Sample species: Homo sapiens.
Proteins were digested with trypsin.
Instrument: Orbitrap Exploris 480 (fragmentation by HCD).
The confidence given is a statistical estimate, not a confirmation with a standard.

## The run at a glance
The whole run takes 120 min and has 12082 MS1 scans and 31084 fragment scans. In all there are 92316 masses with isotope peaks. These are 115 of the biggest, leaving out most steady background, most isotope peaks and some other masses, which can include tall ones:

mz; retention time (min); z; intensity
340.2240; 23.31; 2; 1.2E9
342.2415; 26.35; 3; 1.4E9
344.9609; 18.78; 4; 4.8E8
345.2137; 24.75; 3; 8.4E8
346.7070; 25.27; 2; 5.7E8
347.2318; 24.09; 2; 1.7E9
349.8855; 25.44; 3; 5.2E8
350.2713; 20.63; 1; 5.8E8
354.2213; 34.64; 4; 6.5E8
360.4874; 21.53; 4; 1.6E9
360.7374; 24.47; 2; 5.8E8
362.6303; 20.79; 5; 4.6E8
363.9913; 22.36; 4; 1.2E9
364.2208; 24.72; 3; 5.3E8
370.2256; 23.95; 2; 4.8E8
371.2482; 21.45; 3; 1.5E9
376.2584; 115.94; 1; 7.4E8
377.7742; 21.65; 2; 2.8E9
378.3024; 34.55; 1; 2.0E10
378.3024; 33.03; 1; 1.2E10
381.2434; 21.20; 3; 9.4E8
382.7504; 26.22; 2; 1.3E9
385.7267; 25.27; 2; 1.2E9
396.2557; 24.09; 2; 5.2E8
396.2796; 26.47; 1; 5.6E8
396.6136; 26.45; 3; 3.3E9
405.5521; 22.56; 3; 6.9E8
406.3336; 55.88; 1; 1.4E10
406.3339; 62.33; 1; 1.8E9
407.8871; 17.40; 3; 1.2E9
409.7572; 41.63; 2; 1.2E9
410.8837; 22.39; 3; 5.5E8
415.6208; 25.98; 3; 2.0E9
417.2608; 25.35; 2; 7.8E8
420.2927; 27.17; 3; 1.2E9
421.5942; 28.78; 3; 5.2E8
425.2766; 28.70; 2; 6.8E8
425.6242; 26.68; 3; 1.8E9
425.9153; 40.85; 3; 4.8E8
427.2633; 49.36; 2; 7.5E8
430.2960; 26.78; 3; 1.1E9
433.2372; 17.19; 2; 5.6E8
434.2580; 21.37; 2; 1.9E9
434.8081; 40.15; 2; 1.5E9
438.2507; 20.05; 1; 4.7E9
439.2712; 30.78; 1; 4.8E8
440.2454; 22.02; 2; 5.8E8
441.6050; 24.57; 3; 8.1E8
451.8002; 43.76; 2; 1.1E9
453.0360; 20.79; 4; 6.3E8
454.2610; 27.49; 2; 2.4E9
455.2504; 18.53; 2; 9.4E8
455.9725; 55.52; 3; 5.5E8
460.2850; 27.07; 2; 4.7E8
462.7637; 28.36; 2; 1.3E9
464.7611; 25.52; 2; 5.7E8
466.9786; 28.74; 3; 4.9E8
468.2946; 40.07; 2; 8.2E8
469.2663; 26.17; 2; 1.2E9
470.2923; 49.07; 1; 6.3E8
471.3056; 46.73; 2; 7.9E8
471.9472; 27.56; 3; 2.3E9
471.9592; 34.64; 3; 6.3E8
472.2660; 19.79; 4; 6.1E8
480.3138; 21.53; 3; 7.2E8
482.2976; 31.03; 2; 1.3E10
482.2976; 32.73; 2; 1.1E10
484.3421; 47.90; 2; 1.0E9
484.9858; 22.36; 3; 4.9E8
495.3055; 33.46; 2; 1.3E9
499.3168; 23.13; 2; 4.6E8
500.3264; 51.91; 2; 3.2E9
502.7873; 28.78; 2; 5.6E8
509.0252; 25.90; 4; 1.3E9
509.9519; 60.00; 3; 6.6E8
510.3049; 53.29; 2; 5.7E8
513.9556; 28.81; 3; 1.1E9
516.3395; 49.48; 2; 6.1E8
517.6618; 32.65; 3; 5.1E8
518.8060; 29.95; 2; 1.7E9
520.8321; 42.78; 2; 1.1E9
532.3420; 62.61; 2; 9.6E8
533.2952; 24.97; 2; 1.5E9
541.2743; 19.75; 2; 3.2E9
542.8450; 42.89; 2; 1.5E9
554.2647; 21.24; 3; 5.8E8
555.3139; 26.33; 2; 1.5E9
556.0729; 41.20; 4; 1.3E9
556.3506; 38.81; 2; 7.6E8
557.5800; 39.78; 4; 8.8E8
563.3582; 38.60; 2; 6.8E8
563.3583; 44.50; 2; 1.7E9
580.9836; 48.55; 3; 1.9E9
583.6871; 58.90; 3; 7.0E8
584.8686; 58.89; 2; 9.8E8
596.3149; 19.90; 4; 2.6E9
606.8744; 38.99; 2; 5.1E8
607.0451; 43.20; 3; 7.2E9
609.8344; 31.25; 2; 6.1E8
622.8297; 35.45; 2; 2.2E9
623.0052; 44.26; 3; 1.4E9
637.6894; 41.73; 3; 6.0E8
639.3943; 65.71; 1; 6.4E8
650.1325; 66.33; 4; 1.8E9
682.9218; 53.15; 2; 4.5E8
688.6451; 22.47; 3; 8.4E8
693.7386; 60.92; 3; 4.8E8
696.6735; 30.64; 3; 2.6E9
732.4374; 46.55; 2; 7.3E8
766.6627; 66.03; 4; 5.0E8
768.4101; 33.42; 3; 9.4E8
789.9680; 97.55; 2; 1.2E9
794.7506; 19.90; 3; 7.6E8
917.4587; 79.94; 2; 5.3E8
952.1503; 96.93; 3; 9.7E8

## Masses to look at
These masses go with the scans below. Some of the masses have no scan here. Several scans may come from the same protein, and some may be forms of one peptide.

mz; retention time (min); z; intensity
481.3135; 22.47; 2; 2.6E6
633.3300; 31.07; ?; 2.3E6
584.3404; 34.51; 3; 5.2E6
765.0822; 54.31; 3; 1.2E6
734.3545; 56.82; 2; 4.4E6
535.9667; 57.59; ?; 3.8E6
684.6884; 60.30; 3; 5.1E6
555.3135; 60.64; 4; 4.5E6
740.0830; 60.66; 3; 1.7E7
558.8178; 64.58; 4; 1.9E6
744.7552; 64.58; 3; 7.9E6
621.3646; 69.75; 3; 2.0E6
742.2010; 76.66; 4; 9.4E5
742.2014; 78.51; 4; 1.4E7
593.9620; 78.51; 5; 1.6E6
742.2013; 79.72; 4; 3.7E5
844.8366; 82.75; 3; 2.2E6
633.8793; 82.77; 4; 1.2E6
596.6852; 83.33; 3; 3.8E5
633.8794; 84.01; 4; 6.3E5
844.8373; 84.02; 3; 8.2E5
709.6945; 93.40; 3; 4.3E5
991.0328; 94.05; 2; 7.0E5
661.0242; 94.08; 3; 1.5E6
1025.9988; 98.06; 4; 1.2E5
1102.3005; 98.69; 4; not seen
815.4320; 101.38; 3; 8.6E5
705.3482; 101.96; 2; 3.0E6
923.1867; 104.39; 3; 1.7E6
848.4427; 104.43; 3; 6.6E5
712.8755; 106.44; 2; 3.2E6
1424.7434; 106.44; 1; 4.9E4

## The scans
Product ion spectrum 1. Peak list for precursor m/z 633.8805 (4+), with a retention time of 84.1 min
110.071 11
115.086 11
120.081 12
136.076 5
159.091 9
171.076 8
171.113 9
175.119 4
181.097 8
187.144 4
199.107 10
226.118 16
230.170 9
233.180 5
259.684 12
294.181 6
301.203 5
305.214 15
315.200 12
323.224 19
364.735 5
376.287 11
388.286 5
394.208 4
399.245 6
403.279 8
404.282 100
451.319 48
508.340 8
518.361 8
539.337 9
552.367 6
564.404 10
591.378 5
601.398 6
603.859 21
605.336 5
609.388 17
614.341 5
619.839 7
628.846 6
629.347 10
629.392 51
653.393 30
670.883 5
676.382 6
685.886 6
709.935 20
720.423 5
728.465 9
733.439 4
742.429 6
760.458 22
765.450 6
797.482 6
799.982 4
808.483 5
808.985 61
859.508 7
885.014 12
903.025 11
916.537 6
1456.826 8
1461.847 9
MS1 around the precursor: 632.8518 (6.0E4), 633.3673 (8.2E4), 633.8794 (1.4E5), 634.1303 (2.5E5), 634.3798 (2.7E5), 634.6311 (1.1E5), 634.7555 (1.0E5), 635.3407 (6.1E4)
Fragment assignments: 451.319 -> y1, 508.340 -> y2, 539.337 -> y7^2, 603.859 -> y8^2, 653.393 -> y9^2, 709.935 -> y10^2, 760.458 -> y11^2, 808.985 -> y12^2, 859.508 -> y13^2, 903.025 -> y14^2, 404.282 -> b1, 629.392 -> b3, 728.465 -> b4, 916.537 -> b6, 799.982 -> y12-H2O^2, 797.482 -> b5-H2O, 376.287 -> a1, 601.398 -> a3, 171.113 -> internal LG, 181.097 -> internal TP-H2O, 199.107 -> internal TP, 226.118 -> internal PQ, 305.214 -> whole tag
Candidates:
1) [+304.2071]-VPQVSTPTLVEVSRNLGK[+304.2071] | confident
From: Albumin (ALB, P02768)

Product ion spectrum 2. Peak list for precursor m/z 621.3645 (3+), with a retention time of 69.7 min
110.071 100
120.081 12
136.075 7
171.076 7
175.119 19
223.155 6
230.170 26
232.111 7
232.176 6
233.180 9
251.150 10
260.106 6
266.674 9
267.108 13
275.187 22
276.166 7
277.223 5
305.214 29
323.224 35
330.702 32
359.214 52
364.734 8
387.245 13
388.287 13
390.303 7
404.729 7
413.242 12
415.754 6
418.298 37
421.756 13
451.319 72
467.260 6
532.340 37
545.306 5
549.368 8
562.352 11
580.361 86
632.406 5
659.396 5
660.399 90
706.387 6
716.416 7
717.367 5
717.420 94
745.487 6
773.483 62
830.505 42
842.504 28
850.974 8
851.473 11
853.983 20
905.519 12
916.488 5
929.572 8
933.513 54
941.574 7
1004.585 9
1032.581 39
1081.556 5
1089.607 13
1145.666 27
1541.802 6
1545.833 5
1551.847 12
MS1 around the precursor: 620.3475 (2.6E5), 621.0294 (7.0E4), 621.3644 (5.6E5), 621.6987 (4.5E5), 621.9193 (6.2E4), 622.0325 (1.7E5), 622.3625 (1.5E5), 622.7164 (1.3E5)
Fragment assignments: 451.319 -> y1, 580.361 -> y2, 717.420 -> y3, 359.214 -> y3^2, 830.505 -> y4, 415.754 -> y4^2, 929.572 -> y5, 1089.607 -> y6, 545.306 -> y6^2, 418.298 -> b1, 532.340 -> b2, 660.399 -> b3, 773.483 -> b4, 933.513 -> b5, 1032.581 -> b6, 1145.666 -> b7, 706.387 -> b9^2, 562.352 -> y2-H2O, 916.488 -> b5-NH3, 390.303 -> a1, 632.406 -> a3, 745.487 -> a4, 905.519 -> a5, 1004.585 -> a6, 223.155 -> internal LH-CO, 232.111 -> internal C[+57.0215]V-CO, 251.150 -> internal LH, 260.106 -> internal C[+57.0215]V, 267.108 -> internal HE, 110.071 -> immonium H, 305.214 -> whole tag
Candidates:
1) [+304.2071]-LNQLC[+57.0215]VLHEK[+304.2071] | confident
From: Albumin (ALB, P02768)

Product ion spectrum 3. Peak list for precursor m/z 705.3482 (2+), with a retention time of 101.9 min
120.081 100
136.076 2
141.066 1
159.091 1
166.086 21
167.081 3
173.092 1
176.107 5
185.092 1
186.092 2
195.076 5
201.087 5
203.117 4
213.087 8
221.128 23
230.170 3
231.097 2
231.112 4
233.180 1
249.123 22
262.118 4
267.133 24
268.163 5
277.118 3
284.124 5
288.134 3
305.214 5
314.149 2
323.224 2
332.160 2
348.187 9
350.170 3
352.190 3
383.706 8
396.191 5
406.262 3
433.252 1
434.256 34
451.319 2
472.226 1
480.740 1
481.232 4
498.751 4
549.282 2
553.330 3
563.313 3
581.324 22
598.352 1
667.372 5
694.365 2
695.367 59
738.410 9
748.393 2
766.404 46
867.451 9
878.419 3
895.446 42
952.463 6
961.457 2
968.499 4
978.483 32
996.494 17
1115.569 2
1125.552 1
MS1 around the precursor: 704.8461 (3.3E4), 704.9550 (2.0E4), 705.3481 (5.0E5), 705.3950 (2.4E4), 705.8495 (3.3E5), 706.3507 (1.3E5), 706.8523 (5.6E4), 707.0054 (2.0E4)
Fragment assignments: 166.086 -> y1, 267.133 -> y2, 434.256 -> b1, 581.324 -> b2, 695.367 -> b3, 766.404 -> b4, 895.446 -> b5, 996.494 -> b6, 249.123 -> y2-H2O, 396.191 -> y3-H2O, 563.313 -> b2-H2O, 748.393 -> b4-H2O, 878.419 -> b5-NH3, 978.483 -> b6-H2O, 1125.552 -> b7-H2O, 406.262 -> a1, 553.330 -> a2, 667.372 -> a3, 738.410 -> a4, 867.451 -> a5, 968.499 -> a6, 173.092 -> internal AE-CO, 201.087 -> internal AE, 213.087 -> internal ET-H2O, 231.097 -> internal ET, 262.118 -> internal FN, 332.160 -> internal TFT-H2O, 350.170 -> internal TFT, 120.081 -> immonium F, 305.214 -> whole tag
Candidates:
1) [+304.2071]-EFNAETFTF | confident
From: Albumin (ALB, P02768)

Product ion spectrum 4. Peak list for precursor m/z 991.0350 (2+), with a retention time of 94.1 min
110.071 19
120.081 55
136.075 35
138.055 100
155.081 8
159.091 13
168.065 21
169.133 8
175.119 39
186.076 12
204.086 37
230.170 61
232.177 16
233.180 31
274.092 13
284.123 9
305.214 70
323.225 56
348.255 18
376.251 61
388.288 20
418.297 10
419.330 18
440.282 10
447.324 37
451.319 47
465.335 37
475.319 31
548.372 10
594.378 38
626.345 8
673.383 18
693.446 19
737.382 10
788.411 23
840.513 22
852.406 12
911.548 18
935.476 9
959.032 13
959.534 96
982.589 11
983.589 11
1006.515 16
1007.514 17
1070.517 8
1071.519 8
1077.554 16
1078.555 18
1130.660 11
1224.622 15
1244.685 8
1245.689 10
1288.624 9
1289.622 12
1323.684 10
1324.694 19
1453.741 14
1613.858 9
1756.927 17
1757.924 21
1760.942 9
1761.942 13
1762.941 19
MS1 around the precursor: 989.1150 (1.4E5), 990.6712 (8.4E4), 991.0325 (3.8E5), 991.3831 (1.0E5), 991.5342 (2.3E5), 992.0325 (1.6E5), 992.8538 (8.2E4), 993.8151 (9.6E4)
Fragment assignments: 451.319 -> y1, 594.378 -> y2, 693.446 -> y3, 840.513 -> y4, 911.548 -> y5, 982.589 -> y6, 1244.685 -> y8, 376.251 -> b1, 475.319 -> b2, 737.382 -> b4, 852.406 -> b5, 1070.517 -> b7, 1288.624 -> b9, 673.383 -> b4-CH4SO, 788.411 -> b5-CH4SO, 935.476 -> b6-CH4SO, 1006.515 -> b7-CH4SO, 1077.554 -> b8-CH4SO, 1224.622 -> b9-CH4SO, 1323.684 -> b10-CH4SO, 348.255 -> a1, 447.324 -> a2, 959.032 -> p-CH4SO^2, 120.081 -> immonium F, 305.214 -> whole tag, 983.589 -> y6+i, 1007.514 -> b7-CH4SO+i, 1071.519 -> b7+i, 1078.555 -> b8-CH4SO+i, 1245.689 -> y8+i, 1289.622 -> b9+i
Candidates:
1) [+304.2071]-AVM[+15.9949]DDFAAFVE[+14.0157]K[+304.2071] | fairly confident
From: Albumin (ALB, P02768)

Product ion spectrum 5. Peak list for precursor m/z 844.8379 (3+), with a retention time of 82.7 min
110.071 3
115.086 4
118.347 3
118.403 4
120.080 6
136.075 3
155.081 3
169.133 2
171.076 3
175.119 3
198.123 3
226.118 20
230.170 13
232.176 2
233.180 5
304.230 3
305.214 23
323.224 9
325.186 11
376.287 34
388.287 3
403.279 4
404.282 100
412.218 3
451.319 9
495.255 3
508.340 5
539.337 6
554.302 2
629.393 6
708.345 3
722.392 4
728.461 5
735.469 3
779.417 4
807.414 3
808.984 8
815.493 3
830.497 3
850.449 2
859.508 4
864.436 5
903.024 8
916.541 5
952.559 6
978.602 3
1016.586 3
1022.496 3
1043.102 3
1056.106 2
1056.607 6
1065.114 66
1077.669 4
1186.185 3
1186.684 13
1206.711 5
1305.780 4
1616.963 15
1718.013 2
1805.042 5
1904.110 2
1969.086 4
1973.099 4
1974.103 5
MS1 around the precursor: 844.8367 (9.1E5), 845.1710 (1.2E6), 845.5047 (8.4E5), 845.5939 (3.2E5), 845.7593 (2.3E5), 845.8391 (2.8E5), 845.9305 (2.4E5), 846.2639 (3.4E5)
Same neutral mass as scan 1, in a different charge state. The peaks in common include scan 1's b4, b6, y1, y2, y7^2, y12^2, y13^2 and y14^2.
Fragment assignments: 451.319 -> y1, 508.340 -> y2, 735.469 -> y4, 978.602 -> y6, 1077.669 -> y7, 539.337 -> y7^2, 1206.711 -> y8, 1305.780 -> y9, 1616.963 -> y12, 808.984 -> y12^2, 1718.013 -> y13, 859.508 -> y13^2, 1805.042 -> y14, 903.024 -> y14^2, 1904.110 -> y15, 952.559 -> y15^2, 1016.586 -> y16^2, 1065.114 -> y17^2, 404.282 -> b1, 629.393 -> b3, 728.461 -> b4, 815.493 -> b5, 916.541 -> b6, 1056.106 -> y17-H2O^2, 1056.607 -> y17-NH3^2, 376.287 -> a1, 198.123 -> internal PQ-CO, 226.118 -> internal PQ, 325.186 -> internal PQV, 412.218 -> internal PQVS, 305.214 -> whole tag
Candidates:
1) [+304.2071]-VPQVSTPTLVEVSRNLGK[+304.2071] | confident
From: Albumin (ALB, P02768)

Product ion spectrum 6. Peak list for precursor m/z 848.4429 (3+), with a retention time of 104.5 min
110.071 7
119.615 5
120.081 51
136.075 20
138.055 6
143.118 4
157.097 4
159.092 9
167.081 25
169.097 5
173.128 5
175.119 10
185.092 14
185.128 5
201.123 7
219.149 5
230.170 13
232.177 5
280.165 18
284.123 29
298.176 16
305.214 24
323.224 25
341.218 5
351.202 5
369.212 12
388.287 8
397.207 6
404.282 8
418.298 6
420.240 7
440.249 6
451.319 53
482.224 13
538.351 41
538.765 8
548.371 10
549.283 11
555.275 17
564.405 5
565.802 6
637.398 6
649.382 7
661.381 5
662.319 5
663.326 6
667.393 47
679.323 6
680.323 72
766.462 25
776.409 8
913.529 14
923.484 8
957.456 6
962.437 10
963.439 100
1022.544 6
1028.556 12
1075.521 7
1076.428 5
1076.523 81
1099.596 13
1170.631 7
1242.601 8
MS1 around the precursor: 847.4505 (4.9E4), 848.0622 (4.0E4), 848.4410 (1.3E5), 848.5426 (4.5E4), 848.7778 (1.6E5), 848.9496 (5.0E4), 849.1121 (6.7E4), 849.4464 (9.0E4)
Fragment assignments: 451.319 -> y1, 538.351 -> y2, 667.393 -> y3, 766.462 -> y4, 913.529 -> y5, 1028.556 -> y6, 1099.596 -> y7, 1170.631 -> y8, 420.240 -> b1, 549.283 -> b2, 680.323 -> b3, 963.439 -> b6, 1076.523 -> b7, 649.382 -> y3-H2O, 662.319 -> b3-H2O, 1242.601 -> b9-H2O, 157.097 -> internal PS-CO, 167.081 -> internal PS-H2O, 169.097 -> internal PA, 173.128 -> internal SL-CO, 185.092 -> internal PS, 185.128 -> internal LA, 201.123 -> internal SL, 280.165 -> internal LPS-H2O, 284.123 -> internal PAD, 298.176 -> internal LPS, 369.212 -> internal PSLA, 397.207 -> internal PADL, 440.249 -> internal PSLAA, 555.275 -> internal PSLAAD, 120.081 -> immonium F, 305.214 -> whole tag
Candidates:
1) [+304.2071]-DEMPADLPSLAADFVESK[+304.2071] | confident
From: Albumin (ALB, P02768)

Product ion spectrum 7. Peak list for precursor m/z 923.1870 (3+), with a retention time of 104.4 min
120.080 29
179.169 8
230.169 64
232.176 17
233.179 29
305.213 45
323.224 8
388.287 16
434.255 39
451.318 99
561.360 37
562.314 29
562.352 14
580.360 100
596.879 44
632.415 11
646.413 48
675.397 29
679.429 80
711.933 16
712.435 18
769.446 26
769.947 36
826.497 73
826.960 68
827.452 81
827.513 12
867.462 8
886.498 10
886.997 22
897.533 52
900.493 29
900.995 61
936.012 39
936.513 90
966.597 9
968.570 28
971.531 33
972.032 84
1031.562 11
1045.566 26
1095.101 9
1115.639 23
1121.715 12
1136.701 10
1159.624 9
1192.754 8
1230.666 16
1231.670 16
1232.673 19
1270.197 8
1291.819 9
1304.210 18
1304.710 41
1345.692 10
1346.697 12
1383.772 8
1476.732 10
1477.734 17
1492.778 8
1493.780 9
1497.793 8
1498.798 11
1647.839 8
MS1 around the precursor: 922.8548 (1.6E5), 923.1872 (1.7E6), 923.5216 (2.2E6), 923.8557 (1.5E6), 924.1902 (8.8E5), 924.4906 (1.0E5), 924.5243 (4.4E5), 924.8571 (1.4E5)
Fragment assignments: no ion series assigned
Candidates: no peptide assigned

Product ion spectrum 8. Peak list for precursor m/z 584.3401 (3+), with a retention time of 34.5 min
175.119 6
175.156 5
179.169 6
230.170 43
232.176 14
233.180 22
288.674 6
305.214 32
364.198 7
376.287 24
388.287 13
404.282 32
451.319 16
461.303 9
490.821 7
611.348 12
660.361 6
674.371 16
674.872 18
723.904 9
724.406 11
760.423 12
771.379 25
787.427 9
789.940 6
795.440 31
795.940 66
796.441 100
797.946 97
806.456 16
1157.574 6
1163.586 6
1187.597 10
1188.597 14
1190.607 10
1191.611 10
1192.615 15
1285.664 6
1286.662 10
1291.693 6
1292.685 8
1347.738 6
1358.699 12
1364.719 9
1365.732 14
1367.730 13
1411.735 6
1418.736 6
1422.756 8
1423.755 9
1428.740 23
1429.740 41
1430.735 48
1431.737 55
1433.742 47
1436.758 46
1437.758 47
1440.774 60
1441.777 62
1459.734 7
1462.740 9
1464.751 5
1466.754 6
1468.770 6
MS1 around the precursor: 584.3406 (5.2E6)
Fragment assignments: 451.319 -> y1, 611.348 -> y2, 771.379 -> y3, 1347.738 -> y6, 674.371 -> y6^2, 404.282 -> b1, 461.303 -> b2, 490.821 -> b4^2, 376.287 -> a1, 305.214 -> whole tag, 674.872 -> y6^2+i
Candidates:
1) [+304.2071]-VGSK[+304.2071]C[+57.0215]C[+57.0215]K[+304.2071] | fairly confident
From: Albumin (ALB, P02768)

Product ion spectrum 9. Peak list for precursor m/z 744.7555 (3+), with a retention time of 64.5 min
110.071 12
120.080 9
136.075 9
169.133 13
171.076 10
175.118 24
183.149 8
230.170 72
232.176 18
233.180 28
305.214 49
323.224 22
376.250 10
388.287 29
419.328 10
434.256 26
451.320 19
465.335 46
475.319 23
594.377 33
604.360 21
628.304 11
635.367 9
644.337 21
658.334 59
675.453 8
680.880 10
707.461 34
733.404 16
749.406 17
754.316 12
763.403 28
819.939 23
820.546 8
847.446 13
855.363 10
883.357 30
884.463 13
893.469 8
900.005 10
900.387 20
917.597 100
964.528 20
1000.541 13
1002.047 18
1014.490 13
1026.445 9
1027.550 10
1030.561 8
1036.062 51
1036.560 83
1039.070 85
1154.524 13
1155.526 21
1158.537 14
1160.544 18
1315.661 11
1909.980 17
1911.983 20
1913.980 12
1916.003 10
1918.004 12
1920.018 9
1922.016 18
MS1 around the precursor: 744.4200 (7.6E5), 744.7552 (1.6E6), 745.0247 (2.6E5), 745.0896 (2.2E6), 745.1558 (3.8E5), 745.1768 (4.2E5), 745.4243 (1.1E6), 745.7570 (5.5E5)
Fragment assignments: 451.320 -> y1, 594.377 -> y2, 707.461 -> y3, 820.546 -> y4, 917.597 -> y5, 675.453 -> y6^2, 900.005 -> y9^2, 434.256 -> b1, 754.316 -> b3, 883.357 -> b4, 1315.661 -> b5, 658.334 -> b5^2, 763.403 -> b7^2, 819.939 -> b8^2, 855.363 -> a4, 305.214 -> whole tag
Candidates:
1) [+304.2071]-EC[+57.0215]C[+57.0215]EK[+304.2071]PLLE[+14.0157]K[+304.2071] | fairly confident
From: Albumin (ALB, P02768)

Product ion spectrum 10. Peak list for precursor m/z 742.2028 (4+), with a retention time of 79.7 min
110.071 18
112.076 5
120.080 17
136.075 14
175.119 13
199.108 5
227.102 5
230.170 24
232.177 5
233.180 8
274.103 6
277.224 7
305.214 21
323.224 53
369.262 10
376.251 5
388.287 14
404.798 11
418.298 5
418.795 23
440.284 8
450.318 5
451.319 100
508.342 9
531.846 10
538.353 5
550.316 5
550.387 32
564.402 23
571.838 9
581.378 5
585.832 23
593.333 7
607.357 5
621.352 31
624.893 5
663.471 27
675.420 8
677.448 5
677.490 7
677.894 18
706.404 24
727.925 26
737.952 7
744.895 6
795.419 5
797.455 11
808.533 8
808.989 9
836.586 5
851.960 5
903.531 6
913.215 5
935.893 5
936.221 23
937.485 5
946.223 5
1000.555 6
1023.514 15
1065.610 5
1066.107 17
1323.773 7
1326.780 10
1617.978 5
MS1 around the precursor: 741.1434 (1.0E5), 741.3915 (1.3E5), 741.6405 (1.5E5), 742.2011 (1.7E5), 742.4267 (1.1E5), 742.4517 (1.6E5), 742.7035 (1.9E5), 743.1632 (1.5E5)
Compared with scan 1, the neutral mass is about 433.29 Da heavier. Shared peaks include scan 1's y1, y2 and y12^2.
Fragment assignments: 451.319 -> y1, 508.342 -> y2, 808.989 -> y12^2, 1065.610 -> y17^2, 369.262 -> b1^2, 836.586 -> b2, 418.795 -> b2^2, 531.846 -> b4^2, 581.378 -> b5^2, 624.893 -> b6^2, 675.420 -> b7^2, 737.952 -> p-NH3^4, 305.214 -> whole tag
Candidates:
1) [+304.2071]-K[+304.2071]VPQ[+0.9840]VSTPTLVEVSRNLGK[+304.2071] | leaning
From: Albumin (ALB, P02768), if the peptide is right

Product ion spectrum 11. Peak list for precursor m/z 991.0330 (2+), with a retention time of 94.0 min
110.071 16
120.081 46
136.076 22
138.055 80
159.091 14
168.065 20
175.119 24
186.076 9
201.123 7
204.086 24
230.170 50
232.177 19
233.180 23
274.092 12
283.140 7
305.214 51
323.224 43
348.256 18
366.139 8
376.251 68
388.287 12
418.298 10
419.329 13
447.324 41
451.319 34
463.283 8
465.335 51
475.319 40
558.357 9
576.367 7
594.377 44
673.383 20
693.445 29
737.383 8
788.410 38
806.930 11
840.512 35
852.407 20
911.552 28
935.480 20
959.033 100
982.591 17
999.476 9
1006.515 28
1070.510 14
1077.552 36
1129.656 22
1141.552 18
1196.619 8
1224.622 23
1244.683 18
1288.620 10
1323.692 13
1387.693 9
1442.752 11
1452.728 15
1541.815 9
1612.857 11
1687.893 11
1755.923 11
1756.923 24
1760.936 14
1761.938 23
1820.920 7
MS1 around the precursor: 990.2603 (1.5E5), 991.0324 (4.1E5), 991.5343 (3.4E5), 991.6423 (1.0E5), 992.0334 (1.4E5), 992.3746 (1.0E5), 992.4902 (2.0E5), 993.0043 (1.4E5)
The same precursor as scan 4 and at about the same time. Shared peaks include scan 4's b9, y1, y2, y3, y4, y5, y6 and y8.
Fragment assignments: 451.319 -> y1, 594.377 -> y2, 693.445 -> y3, 840.512 -> y4, 911.552 -> y5, 982.591 -> y6, 1129.656 -> y7, 1244.683 -> y8, 376.251 -> b1, 475.319 -> b2, 737.383 -> b4, 852.407 -> b5, 999.476 -> b6, 1070.510 -> b7, 1141.552 -> b8, 1288.620 -> b9, 1387.693 -> b10, 576.367 -> y2-H2O, 1442.752 -> y10-CH4SO, 1541.815 -> y11-CH4SO, 558.357 -> b3-CH4SO, 673.383 -> b4-CH4SO, 788.410 -> b5-CH4SO, 935.480 -> b6-CH4SO, 1006.515 -> b7-CH4SO, 1077.552 -> b8-CH4SO, 1224.622 -> b9-CH4SO, 1323.692 -> b10-CH4SO, 348.256 -> a1, 447.324 -> a2, 959.033 -> p-CH4SO^2, 120.081 -> immonium F, 305.214 -> whole tag
Candidates:
1) [+304.2071]-AVM[+15.9949]DDFAAFVE[+14.0157]K[+304.2071] | fairly confident
From: Albumin (ALB, P02768)

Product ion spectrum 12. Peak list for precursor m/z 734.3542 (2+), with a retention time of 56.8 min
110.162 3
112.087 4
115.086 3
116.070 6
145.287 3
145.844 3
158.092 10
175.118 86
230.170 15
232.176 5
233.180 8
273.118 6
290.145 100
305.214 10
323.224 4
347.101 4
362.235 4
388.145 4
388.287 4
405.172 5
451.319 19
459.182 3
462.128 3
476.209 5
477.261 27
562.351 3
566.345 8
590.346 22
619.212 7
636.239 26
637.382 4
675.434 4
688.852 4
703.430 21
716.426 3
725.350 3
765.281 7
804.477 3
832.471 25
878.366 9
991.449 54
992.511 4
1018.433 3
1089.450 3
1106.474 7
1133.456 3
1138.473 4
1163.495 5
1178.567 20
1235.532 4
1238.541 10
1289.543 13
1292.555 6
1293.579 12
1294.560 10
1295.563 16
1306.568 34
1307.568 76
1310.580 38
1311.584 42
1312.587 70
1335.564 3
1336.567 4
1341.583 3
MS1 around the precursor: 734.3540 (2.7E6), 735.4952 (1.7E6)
Fragment assignments: 175.118 -> y1, 290.145 -> y2, 405.172 -> y3, 476.209 -> y4, 636.239 -> y5, 765.281 -> y6, 878.366 -> y7, 991.449 -> y8, 1106.474 -> y9, 362.235 -> b1, 477.261 -> b2, 590.346 -> b3, 703.430 -> b4, 832.471 -> b5, 1178.567 -> b8, 158.092 -> y1-NH3, 273.118 -> y2-NH3, 388.145 -> y3-NH3, 459.182 -> y4-NH3, 619.212 -> y5-NH3, 1089.450 -> y9-NH3, 562.351 -> a3, 675.434 -> a4, 804.477 -> a5, 725.350 -> p-H2O^2, 347.101 -> internal C[+57.0215]AD, 462.128 -> internal C[+57.0215]ADD, 112.087 -> immonium R-NH3, 305.214 -> whole tag
Candidates:
1) [+304.2071]-GDLLEC[+57.0215]ADDR | confident
From: Albumin (ALB, P02768)

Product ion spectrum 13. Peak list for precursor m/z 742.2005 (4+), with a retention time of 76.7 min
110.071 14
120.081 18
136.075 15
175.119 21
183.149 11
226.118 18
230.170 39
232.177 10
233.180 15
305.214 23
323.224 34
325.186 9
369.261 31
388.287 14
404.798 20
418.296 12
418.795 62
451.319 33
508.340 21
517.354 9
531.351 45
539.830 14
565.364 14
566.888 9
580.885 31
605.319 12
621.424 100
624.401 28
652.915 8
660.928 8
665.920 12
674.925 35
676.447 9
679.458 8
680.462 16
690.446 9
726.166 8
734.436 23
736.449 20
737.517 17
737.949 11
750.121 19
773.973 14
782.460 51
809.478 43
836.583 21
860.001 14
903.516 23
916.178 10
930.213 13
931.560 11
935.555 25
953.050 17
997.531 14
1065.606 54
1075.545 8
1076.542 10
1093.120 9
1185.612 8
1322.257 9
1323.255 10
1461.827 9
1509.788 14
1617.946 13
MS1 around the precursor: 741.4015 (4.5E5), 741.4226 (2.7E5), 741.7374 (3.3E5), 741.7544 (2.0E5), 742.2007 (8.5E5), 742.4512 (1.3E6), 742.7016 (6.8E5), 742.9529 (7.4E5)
Fragment assignments: 451.319 -> y1, 508.340 -> y2, 621.424 -> y3, 736.449 -> y4, 539.830 -> y7^2, 1617.946 -> y12, 809.478 -> y12^2, 860.001 -> y13^2, 903.516 -> y14^2, 953.050 -> y15^2, 1065.606 -> y17^2, 737.517 -> b1, 369.261 -> b1^2, 836.583 -> b2, 418.795 -> b2^2, 531.351 -> b4^2, 580.885 -> b5^2, 624.401 -> b6^2, 674.925 -> b7^2, 773.973 -> b9^2, 782.460 -> b16^3, 665.920 -> b7-H2O^2, 737.949 -> p-NH3^4, 226.118 -> internal PQ, 325.186 -> internal VPQ, 305.214 -> whole tag
Candidates:
1) [+304.2071]-K[+304.2071]VPQVSTPTLVEVSRN[+0.9840]LGK[+304.2071] | confident
From: Albumin (ALB, P02768)

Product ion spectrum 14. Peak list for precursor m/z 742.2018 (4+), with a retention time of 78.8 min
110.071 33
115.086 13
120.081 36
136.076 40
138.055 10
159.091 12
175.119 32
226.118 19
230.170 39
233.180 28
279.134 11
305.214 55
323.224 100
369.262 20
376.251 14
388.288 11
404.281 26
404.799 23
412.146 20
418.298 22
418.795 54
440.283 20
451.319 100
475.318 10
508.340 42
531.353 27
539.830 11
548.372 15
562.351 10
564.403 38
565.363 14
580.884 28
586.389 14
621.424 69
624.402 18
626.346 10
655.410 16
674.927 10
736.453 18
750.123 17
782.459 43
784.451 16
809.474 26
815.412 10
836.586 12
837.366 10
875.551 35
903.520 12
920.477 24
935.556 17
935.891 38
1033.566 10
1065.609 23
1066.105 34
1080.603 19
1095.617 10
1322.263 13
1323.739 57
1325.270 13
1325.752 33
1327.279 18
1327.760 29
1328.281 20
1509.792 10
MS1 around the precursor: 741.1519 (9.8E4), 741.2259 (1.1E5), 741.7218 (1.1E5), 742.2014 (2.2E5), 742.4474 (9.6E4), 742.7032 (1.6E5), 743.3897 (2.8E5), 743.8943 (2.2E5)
Same precursor as scan 13, but 2 min later. Recurring here: scan 13's y1, y2, y3, y4, y7^2, y12^2, y14^2 and y17^2.
Fragment assignments: 451.319 -> y1, 508.340 -> y2, 621.424 -> y3, 736.453 -> y4, 539.830 -> y7^2, 809.474 -> y12^2, 903.520 -> y14^2, 1065.609 -> y17^2, 369.262 -> b1^2, 836.586 -> b2, 418.795 -> b2^2, 531.353 -> b4^2, 580.884 -> b5^2, 624.402 -> b6^2, 674.927 -> b7^2, 782.459 -> b16^3, 305.214 -> whole tag, 1066.105 -> y17^2+i
Candidates:
1) [+304.2071]-K[+304.2071]VPQVSTPTLVEVSRN[+0.9840]LGK[+304.2071] | confident
From: Albumin (ALB, P02768)

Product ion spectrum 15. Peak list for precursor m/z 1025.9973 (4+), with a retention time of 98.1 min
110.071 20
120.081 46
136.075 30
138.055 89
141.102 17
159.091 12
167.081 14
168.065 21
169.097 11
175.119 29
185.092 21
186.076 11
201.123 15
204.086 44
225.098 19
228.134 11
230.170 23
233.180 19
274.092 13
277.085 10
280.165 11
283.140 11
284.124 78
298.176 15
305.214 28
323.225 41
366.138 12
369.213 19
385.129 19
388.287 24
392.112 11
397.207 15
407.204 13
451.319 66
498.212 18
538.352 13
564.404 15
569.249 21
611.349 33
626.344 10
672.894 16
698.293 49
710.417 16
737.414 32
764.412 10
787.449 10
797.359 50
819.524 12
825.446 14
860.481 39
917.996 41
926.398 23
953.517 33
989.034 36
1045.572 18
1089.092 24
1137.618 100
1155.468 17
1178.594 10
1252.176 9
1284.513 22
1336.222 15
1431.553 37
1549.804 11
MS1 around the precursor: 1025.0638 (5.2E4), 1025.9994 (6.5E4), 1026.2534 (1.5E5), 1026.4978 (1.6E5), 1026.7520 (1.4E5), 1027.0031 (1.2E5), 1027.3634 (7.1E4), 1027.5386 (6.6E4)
Fragment assignments: 451.319 -> y1, 611.349 -> y2, 710.417 -> y3, 825.446 -> y4, 672.894 -> y6^2, 737.414 -> y7^2, 860.481 -> y9^2, 917.996 -> y10^2, 953.517 -> y11^2, 989.034 -> y12^2, 1045.572 -> y13^2, 1089.092 -> y14^2, 1137.618 -> y15^2, 225.098 -> b2, 385.129 -> b3, 498.212 -> b4, 569.249 -> b5, 698.293 -> b6, 797.359 -> b7, 926.398 -> b8, 1155.468 -> b10, 1284.513 -> b11, 1431.553 -> b12, 141.102 -> internal PA-CO, 167.081 -> internal PS-H2O, 169.097 -> internal PA, 185.092 -> internal PS, 201.123 -> internal SL, 277.085 -> internal EM[+15.9949], 280.165 -> internal LPS-H2O, 284.124 -> internal PAD, 298.176 -> internal LPS, 369.213 -> internal PSLA, 392.112 -> internal DEM[+15.9949], 397.207 -> internal PADL, 764.412 -> internal ESK[+304.2071]D, 110.071 -> immonium H, 120.081 -> immonium F, 305.214 -> whole tag
Candidates:
1) SHC[+57.0215]IAEVENDEM[+15.9949]PADLPSLAADFVESK[+304.2071]DVC[+57.0215]K[+304.2071] | fairly confident
2) SHC[+57.0215]IAEVENDEMP[+15.9949]ADLPSLAADFVESK[+304.2071]DVC[+57.0215]K[+304.2071] | doubtful
From: Albumin (ALB, P02768)

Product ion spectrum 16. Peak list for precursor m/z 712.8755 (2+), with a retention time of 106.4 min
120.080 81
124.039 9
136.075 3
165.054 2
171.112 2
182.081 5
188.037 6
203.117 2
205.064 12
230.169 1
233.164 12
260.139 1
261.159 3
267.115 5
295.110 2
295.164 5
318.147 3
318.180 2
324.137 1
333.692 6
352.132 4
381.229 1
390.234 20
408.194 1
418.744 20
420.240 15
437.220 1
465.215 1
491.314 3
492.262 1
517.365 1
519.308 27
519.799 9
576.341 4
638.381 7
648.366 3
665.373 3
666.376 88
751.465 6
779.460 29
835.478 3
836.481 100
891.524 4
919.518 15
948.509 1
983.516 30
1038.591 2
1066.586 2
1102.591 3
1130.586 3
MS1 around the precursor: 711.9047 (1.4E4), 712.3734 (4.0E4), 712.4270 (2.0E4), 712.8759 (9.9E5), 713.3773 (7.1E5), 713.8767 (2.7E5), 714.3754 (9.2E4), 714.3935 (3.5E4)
Fragment assignments: 182.081 -> y1, 295.164 -> y2, 420.240 -> b1, 519.308 -> b2, 666.376 -> b3, 779.460 -> b4, 836.481 -> b5, 983.516 -> b6, 1130.586 -> b7, 648.366 -> b3-H2O, 919.518 -> b6-CH4SO, 1066.586 -> b7-CH4SO, 491.314 -> a2, 638.381 -> a3, 751.465 -> a4, 1102.591 -> a7, 171.112 -> internal LG, 205.064 -> internal GM[+15.9949], 233.164 -> internal FL-CO, 261.159 -> internal FL, 267.115 -> internal M[+15.9949]F-CO, 295.110 -> internal M[+15.9949]F, 318.147 -> internal LGM[+15.9949], 318.180 -> internal FLG, 352.132 -> internal GM[+15.9949]F, 408.194 -> internal M[+15.9949]FL, 465.215 -> internal FLGM[+15.9949], 120.080 -> immonium F, 136.075 -> immonium Y
Candidates:
1) [+304.2071]-DVFLGM[+15.9949]FLY | confident
From: Albumin (ALB, P02768)

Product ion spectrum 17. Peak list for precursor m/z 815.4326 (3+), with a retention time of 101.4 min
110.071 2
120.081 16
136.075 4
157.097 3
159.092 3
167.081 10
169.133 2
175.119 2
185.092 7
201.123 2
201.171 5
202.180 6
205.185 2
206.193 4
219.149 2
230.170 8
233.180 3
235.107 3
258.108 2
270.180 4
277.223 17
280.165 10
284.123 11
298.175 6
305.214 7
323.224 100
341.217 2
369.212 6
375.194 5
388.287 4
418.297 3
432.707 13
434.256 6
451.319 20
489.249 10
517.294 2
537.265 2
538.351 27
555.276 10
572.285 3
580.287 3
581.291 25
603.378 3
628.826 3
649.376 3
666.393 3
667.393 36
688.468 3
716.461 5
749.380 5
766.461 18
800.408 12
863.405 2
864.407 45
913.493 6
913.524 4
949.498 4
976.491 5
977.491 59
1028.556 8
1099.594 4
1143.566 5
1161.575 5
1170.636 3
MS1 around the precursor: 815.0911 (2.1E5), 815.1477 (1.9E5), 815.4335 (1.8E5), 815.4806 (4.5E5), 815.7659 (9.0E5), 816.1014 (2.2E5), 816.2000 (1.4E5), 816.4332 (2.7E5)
Against scan 6, this peptide measures about 99.03 Da lighter. Shared peaks include that scan's y1, y2, y3, y4, y5, y6, y7 and y8. Moved by the same mass: that scan's b3 to 581.291 (b2 here), b6 to 864.407 (b5 here), b7 to 977.491 (b6 here).
Fragment assignments: 451.319 -> y1, 538.351 -> y2, 667.393 -> y3, 766.461 -> y4, 913.524 -> y5, 1028.556 -> y6, 1099.594 -> y7, 1170.636 -> y8, 434.256 -> b1, 581.291 -> b2, 749.380 -> b4, 864.407 -> b5, 977.491 -> b6, 1161.575 -> b8, 649.376 -> y3-H2O, 517.294 -> b2-CH4SO, 800.408 -> b5-CH4SO, 913.493 -> b6-CH4SO, 1143.566 -> b8-H2O, 949.498 -> a6, 157.097 -> internal PS-CO, 167.081 -> internal PS-H2O, 185.092 -> internal PS, 201.123 -> internal SL, 258.108 -> internal AAD, 280.165 -> internal LPS-H2O, 284.123 -> internal PAD, 298.175 -> internal LPS, 369.212 -> internal PSLA, 555.276 -> internal PSLAAD, 120.081 -> immonium F, 305.214 -> whole tag
Candidates:
1) [+304.2071]-EM[+15.9949]PADLPSLAADFVESK[+304.2071] | fairly confident
From: Albumin (ALB, P02768)

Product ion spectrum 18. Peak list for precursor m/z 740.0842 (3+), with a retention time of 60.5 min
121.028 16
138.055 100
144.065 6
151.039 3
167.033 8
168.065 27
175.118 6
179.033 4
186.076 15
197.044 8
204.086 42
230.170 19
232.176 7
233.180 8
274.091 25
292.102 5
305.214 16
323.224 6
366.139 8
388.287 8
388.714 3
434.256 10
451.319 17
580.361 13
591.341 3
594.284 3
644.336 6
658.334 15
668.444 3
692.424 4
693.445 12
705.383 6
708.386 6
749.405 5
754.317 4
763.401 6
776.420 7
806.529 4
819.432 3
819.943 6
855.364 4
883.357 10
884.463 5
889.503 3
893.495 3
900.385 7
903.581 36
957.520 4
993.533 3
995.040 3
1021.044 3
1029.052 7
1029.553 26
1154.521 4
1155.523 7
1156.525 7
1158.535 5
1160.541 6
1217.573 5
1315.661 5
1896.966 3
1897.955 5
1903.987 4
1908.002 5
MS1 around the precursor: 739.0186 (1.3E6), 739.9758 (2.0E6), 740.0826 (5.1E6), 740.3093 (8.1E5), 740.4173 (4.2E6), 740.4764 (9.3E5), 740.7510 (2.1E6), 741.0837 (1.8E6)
Against scan 9, this peptide measures about 14.01 Da lighter. The peaks in common include that scan's b1, b3, b4, b5, b5^2, b7^2, b8^2 and y1. Shifted by that mass, divided by the ion's charge: scan 9's y2 to 580.361, y3 to 693.445, y4 to 806.529, y5 to 903.581, y6^2 to 668.444.
Fragment assignments: 451.319 -> y1, 580.361 -> y2, 693.445 -> y3, 806.529 -> y4, 903.581 -> y5, 668.444 -> y6^2, 434.256 -> b1, 594.284 -> b2, 754.317 -> b3, 883.357 -> b4, 1315.661 -> b5, 658.334 -> b5^2, 763.401 -> b7^2, 819.943 -> b8^2, 884.463 -> b9^2, 855.364 -> a4, 819.432 -> internal C[+57.0215]EK[+304.2071]P, 305.214 -> whole tag
Candidates:
1) [+304.2071]-EC[+57.0215]C[+57.0215]EK[+304.2071]PLLEK[+304.2071] | confident
From: Albumin (ALB, P02768)

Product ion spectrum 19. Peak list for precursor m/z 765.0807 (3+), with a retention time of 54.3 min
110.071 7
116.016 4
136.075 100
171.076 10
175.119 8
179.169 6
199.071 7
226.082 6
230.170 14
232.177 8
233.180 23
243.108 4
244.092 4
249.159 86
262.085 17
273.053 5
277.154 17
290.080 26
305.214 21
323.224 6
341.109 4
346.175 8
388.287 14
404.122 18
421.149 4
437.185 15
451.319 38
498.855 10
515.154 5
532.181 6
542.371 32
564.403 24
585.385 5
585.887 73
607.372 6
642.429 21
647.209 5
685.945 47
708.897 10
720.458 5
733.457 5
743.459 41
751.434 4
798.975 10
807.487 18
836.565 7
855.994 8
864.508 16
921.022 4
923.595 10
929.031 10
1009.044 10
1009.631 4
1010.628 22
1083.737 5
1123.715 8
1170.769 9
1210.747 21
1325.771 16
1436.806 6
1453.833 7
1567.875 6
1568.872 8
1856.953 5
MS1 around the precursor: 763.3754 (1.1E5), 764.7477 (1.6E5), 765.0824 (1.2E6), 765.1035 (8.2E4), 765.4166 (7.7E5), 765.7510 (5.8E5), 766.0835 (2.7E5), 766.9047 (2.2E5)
Fragment assignments: 451.319 -> y1, 564.403 -> y2, 498.855 -> y3^2, 1083.737 -> y4, 542.371 -> y4^2, 1170.769 -> y5, 585.887 -> y5^2, 642.429 -> y6^2, 685.945 -> y7^2, 743.459 -> y8^2, 807.487 -> y9^2, 864.508 -> y10^2, 929.031 -> y11^2, 1009.044 -> y12^2, 277.154 -> b2, 437.185 -> b3, 798.975 -> y9-NH3^2, 855.994 -> y10-NH3^2, 249.159 -> a2, 226.082 -> internal EN-H2O, 243.108 -> internal NQ, 244.092 -> internal EN, 262.085 -> internal C[+57.0215]E-CO, 290.080 -> internal C[+57.0215]E, 404.122 -> internal C[+57.0215]EN, 532.181 -> internal C[+57.0215]ENQ, 607.372 -> internal SSK[+304.2071], 720.458 -> internal ISSK[+304.2071], 136.075 -> immonium Y, 305.214 -> whole tag
Candidates:
1) YIC[+57.0215]ENQDSISSK[+304.2071]LK[+304.2071] | confident
From: Albumin (ALB, P02768)

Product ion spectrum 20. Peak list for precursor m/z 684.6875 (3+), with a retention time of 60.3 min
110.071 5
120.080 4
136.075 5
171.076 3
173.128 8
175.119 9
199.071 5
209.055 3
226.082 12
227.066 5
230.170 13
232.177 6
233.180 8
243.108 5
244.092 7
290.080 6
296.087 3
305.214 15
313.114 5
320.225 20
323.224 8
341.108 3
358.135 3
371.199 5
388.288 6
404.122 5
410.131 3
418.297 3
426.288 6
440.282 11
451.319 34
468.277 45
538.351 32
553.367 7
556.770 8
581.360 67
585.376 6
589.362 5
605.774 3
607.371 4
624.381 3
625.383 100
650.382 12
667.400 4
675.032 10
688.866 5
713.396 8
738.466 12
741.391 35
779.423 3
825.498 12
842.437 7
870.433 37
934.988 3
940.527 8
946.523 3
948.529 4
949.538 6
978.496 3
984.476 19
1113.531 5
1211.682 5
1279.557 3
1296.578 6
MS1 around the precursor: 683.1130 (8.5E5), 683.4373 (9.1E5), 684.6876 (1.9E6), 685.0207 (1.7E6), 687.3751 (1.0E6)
Fragment assignments: 451.319 -> y1, 538.351 -> y2, 625.383 -> y3, 738.466 -> y4, 825.498 -> y5, 940.527 -> y6, 468.277 -> b1, 581.360 -> b2, 741.391 -> b3, 870.433 -> b4, 984.476 -> b5, 607.371 -> y3-H2O, 1296.578 -> b8-H2O, 440.282 -> a1, 553.367 -> a2, 713.396 -> a3, 842.437 -> a4, 226.082 -> internal EN-H2O, 243.108 -> internal NQ, 244.092 -> internal EN, 290.080 -> internal C[+57.0215]E, 358.135 -> internal NQD, 404.122 -> internal C[+57.0215]EN, 136.075 -> immonium Y, 305.214 -> whole tag
Candidates:
1) [+304.2071]-YIC[+57.0215]ENQDSISSK[+304.2071] | confident
From: Albumin (ALB, P02768)

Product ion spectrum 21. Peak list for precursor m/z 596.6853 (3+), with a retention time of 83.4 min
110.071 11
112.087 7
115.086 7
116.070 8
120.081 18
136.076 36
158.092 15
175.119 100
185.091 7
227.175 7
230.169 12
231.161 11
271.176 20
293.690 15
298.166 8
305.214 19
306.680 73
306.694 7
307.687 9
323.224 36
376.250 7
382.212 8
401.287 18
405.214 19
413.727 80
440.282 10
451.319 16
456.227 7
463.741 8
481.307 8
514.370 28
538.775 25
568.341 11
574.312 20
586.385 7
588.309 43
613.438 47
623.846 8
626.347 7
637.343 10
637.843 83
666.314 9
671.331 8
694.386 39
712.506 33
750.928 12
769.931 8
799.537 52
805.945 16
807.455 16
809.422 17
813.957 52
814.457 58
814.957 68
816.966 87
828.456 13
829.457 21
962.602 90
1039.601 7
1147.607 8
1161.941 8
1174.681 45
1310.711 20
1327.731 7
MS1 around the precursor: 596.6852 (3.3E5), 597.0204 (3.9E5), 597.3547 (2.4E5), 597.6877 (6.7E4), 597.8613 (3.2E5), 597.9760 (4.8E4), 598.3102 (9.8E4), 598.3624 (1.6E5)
Fragment assignments: 175.119 -> y1, 401.287 -> y3, 514.370 -> y4, 613.438 -> y5, 712.506 -> y6, 799.537 -> y7, 962.602 -> y8, 1174.681 -> y10, 1327.731 -> y11, 231.161 -> b1^2, 307.687 -> b2^2, 413.727 -> b4^2, 538.775 -> b6^2, 588.309 -> b7^2, 637.843 -> b8^2, 694.386 -> b9^2, 750.928 -> b10^2, 158.092 -> y1-NH3, 271.176 -> y2-NH3, 1310.711 -> y11-NH3, 809.422 -> b4-NH3, 405.214 -> b4-NH3^2, 227.175 -> internal LL, 110.071 -> immonium H, 112.087 -> immonium R-NH3, 136.076 -> immonium Y, 305.214 -> whole tag
Candidates:
1) [+304.2071]-RH[+15.9949]PDYSVVLLLR | fairly confident
2) [+304.2071]-RHP[+15.9949]DYSVVLLLR | doubtful
From: Albumin (ALB, P02768)

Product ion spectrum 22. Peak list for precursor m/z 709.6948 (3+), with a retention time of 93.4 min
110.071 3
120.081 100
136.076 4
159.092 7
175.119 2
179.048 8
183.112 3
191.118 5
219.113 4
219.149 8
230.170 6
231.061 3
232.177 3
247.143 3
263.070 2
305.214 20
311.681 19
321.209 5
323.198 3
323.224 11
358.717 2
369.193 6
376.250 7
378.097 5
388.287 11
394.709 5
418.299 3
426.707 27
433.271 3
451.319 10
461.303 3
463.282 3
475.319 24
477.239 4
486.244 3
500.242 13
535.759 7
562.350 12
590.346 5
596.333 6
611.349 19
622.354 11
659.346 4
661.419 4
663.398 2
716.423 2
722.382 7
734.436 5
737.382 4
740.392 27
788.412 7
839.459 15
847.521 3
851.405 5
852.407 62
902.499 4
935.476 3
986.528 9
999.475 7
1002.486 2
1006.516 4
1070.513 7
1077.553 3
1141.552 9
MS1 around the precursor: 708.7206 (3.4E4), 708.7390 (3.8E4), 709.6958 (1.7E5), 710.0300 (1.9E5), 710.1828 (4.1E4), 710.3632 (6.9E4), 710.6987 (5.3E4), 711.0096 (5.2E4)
Compared with scan 4, the neutral mass is about 146.01 Da heavier. Recurring here: that scan's b1, b2, b4, b5 and b7. Shifted by that mass: that scan's y2 to 740.392 (y3 here), y3 to 839.459 (y4 here), y4 to 986.528 (y5 here).
Fragment assignments: 179.048 -> y1, 611.349 -> y2, 740.392 -> y3, 839.459 -> y4, 986.528 -> y5, 376.250 -> b1, 475.319 -> b2, 622.354 -> b3, 737.382 -> b4, 852.407 -> b5, 999.475 -> b6, 1070.513 -> b7, 1141.552 -> b8, 722.382 -> y3-H2O, 788.412 -> b5-CH4SO, 935.476 -> b6-CH4SO, 1006.516 -> b7-CH4SO, 1077.553 -> b8-CH4SO, 191.118 -> internal FA-CO, 219.113 -> internal FA, 219.149 -> internal FV-CO, 231.061 -> internal DD, 247.143 -> internal FV, 263.070 -> internal M[+15.9949]D, 378.097 -> internal M[+15.9949]DD, 562.350 -> internal EK[+304.2071], 661.419 -> internal VEK[+304.2071], 120.081 -> immonium F, 305.214 -> whole tag
Candidates:
1) [+304.2071]-AVM[+15.9949]DDFAAFVEK[+304.2071]C[+57.0215] | confident
From: Albumin (ALB, P02768)

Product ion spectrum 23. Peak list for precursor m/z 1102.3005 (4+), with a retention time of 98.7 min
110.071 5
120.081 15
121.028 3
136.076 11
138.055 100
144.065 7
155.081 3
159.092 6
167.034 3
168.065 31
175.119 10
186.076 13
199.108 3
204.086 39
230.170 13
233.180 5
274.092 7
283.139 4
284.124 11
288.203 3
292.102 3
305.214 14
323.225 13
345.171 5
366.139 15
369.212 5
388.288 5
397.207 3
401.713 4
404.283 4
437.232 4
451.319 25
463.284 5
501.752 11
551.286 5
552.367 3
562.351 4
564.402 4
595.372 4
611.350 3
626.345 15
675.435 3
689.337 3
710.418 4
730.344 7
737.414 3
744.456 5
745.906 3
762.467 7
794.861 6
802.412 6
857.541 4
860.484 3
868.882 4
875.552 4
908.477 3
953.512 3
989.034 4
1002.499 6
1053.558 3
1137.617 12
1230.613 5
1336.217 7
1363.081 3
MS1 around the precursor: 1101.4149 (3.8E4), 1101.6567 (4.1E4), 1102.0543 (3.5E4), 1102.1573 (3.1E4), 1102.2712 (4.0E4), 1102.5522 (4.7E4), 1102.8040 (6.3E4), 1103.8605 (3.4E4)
Fragment assignments: 451.319 -> y1, 611.350 -> y2, 710.418 -> y3, 737.414 -> y7^2, 860.484 -> y9^2, 953.512 -> y11^2, 989.034 -> y12^2, 1137.617 -> y15^2, 689.337 -> b3, 345.171 -> b3^2, 802.412 -> b4, 401.713 -> b4^2, 437.232 -> b5^2, 1002.499 -> b6, 501.752 -> b6^2, 551.286 -> b7^2, 1230.613 -> b8, 730.344 -> b10^2, 794.861 -> b11^2, 284.124 -> internal PAD, 369.212 -> internal PSLA, 397.207 -> internal PADL, 110.071 -> immonium H, 120.081 -> immonium F, 305.214 -> whole tag
Candidates:
1) [+304.2071]-SHC[+57.0215]IAEVENDEM[+15.9949]PADLPSLAADFVESK[+304.2071]DVC[+57.0215]K[+304.2071] selected as M+1 | leaning
2) [+304.2071]-SHC[+57.0215]IAEVENDEMP[+15.9949]ADLPSLAADFVESK[+304.2071]DVC[+57.0215]K[+304.2071] selected as M+1 | doubtful
From: Albumin (ALB, P02768)

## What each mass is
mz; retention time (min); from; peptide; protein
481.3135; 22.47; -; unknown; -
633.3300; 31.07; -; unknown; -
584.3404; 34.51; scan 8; [+304.2071]-VGSK[+304.2071]C[+57.0215]C[+57.0215]K[+304.2071]; ALB
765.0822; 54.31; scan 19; YIC[+57.0215]ENQDSISSK[+304.2071]LK[+304.2071]; ALB
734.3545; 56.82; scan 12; [+304.2071]-GDLLEC[+57.0215]ADDR; ALB
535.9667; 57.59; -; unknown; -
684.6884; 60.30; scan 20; [+304.2071]-YIC[+57.0215]ENQDSISSK[+304.2071]; ALB
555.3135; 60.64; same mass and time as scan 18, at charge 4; [+304.2071]-EC[+57.0215]C[+57.0215]EK[+304.2071]PLLEK[+304.2071]; ALB
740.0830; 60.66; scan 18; [+304.2071]-EC[+57.0215]C[+57.0215]EK[+304.2071]PLLEK[+304.2071]; ALB
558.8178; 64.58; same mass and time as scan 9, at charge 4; [+304.2071]-EC[+57.0215]C[+57.0215]EK[+304.2071]PLLE[+14.0157]K[+304.2071]; ALB
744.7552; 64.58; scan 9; [+304.2071]-EC[+57.0215]C[+57.0215]EK[+304.2071]PLLE[+14.0157]K[+304.2071]; ALB
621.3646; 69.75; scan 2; [+304.2071]-LNQLC[+57.0215]VLHEK[+304.2071]; ALB
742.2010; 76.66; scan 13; [+304.2071]-K[+304.2071]VPQVSTPTLVEVSRN[+0.9840]LGK[+304.2071]; ALB
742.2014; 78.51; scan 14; [+304.2071]-K[+304.2071]VPQVSTPTLVEVSRN[+0.9840]LGK[+304.2071]; ALB
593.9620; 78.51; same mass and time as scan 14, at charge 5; [+304.2071]-K[+304.2071]VPQVSTPTLVEVSRN[+0.9840]LGK[+304.2071]; ALB
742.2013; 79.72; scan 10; [+304.2071]-K[+304.2071]VPQ[+0.9840]VSTPTLVEVSRNLGK[+304.2071] (uncertain); ALB, if the peptide is right
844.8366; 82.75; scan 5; [+304.2071]-VPQVSTPTLVEVSRNLGK[+304.2071]; ALB
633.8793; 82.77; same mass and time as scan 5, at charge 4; [+304.2071]-VPQVSTPTLVEVSRNLGK[+304.2071]; ALB
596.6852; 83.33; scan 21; [+304.2071]-RH[+15.9949]PDYSVVLLLR (site uncertain); ALB
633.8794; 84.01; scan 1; [+304.2071]-VPQVSTPTLVEVSRNLGK[+304.2071]; ALB
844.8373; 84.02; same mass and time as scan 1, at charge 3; [+304.2071]-VPQVSTPTLVEVSRNLGK[+304.2071]; ALB
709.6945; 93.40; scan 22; [+304.2071]-AVM[+15.9949]DDFAAFVEK[+304.2071]C[+57.0215]; ALB
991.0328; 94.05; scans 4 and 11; [+304.2071]-AVM[+15.9949]DDFAAFVE[+14.0157]K[+304.2071]; ALB
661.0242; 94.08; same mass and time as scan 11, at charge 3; [+304.2071]-AVM[+15.9949]DDFAAFVE[+14.0157]K[+304.2071]; ALB
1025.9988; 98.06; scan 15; SHC[+57.0215]IAEVENDEM[+15.9949]PADLPSLAADFVESK[+304.2071]DVC[+57.0215]K[+304.2071] (site uncertain); ALB
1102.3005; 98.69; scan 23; [+304.2071]-SHC[+57.0215]IAEVENDEM[+15.9949]PADLPSLAADFVESK[+304.2071]DVC[+57.0215]K[+304.2071] selected as M+1 (site uncertain); ALB
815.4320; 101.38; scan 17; [+304.2071]-EM[+15.9949]PADLPSLAADFVESK[+304.2071]; ALB
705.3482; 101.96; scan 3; [+304.2071]-EFNAETFTF; ALB
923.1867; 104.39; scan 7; unknown; -
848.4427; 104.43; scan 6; [+304.2071]-DEMPADLPSLAADFVESK[+304.2071]; ALB
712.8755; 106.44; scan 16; [+304.2071]-DVFLGM[+15.9949]FLY; ALB
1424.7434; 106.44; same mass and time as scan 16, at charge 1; [+304.2071]-DVFLGM[+15.9949]FLY; ALB

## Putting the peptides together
- Scans 1, 2, 3, 4, 5, 6, 8, 9, 11, 12, 13, 14, 15, 16, 17, 18, 19, 20, 21, 22 and 23: 16 peptides of Albumin (ALB, P02768). These scans cover residues 272-281, 287-341, 348-356, 361-372, 438-463, 481-490, 525-533 and 570-582 of its 609 residues. Scan 10 may belong here too.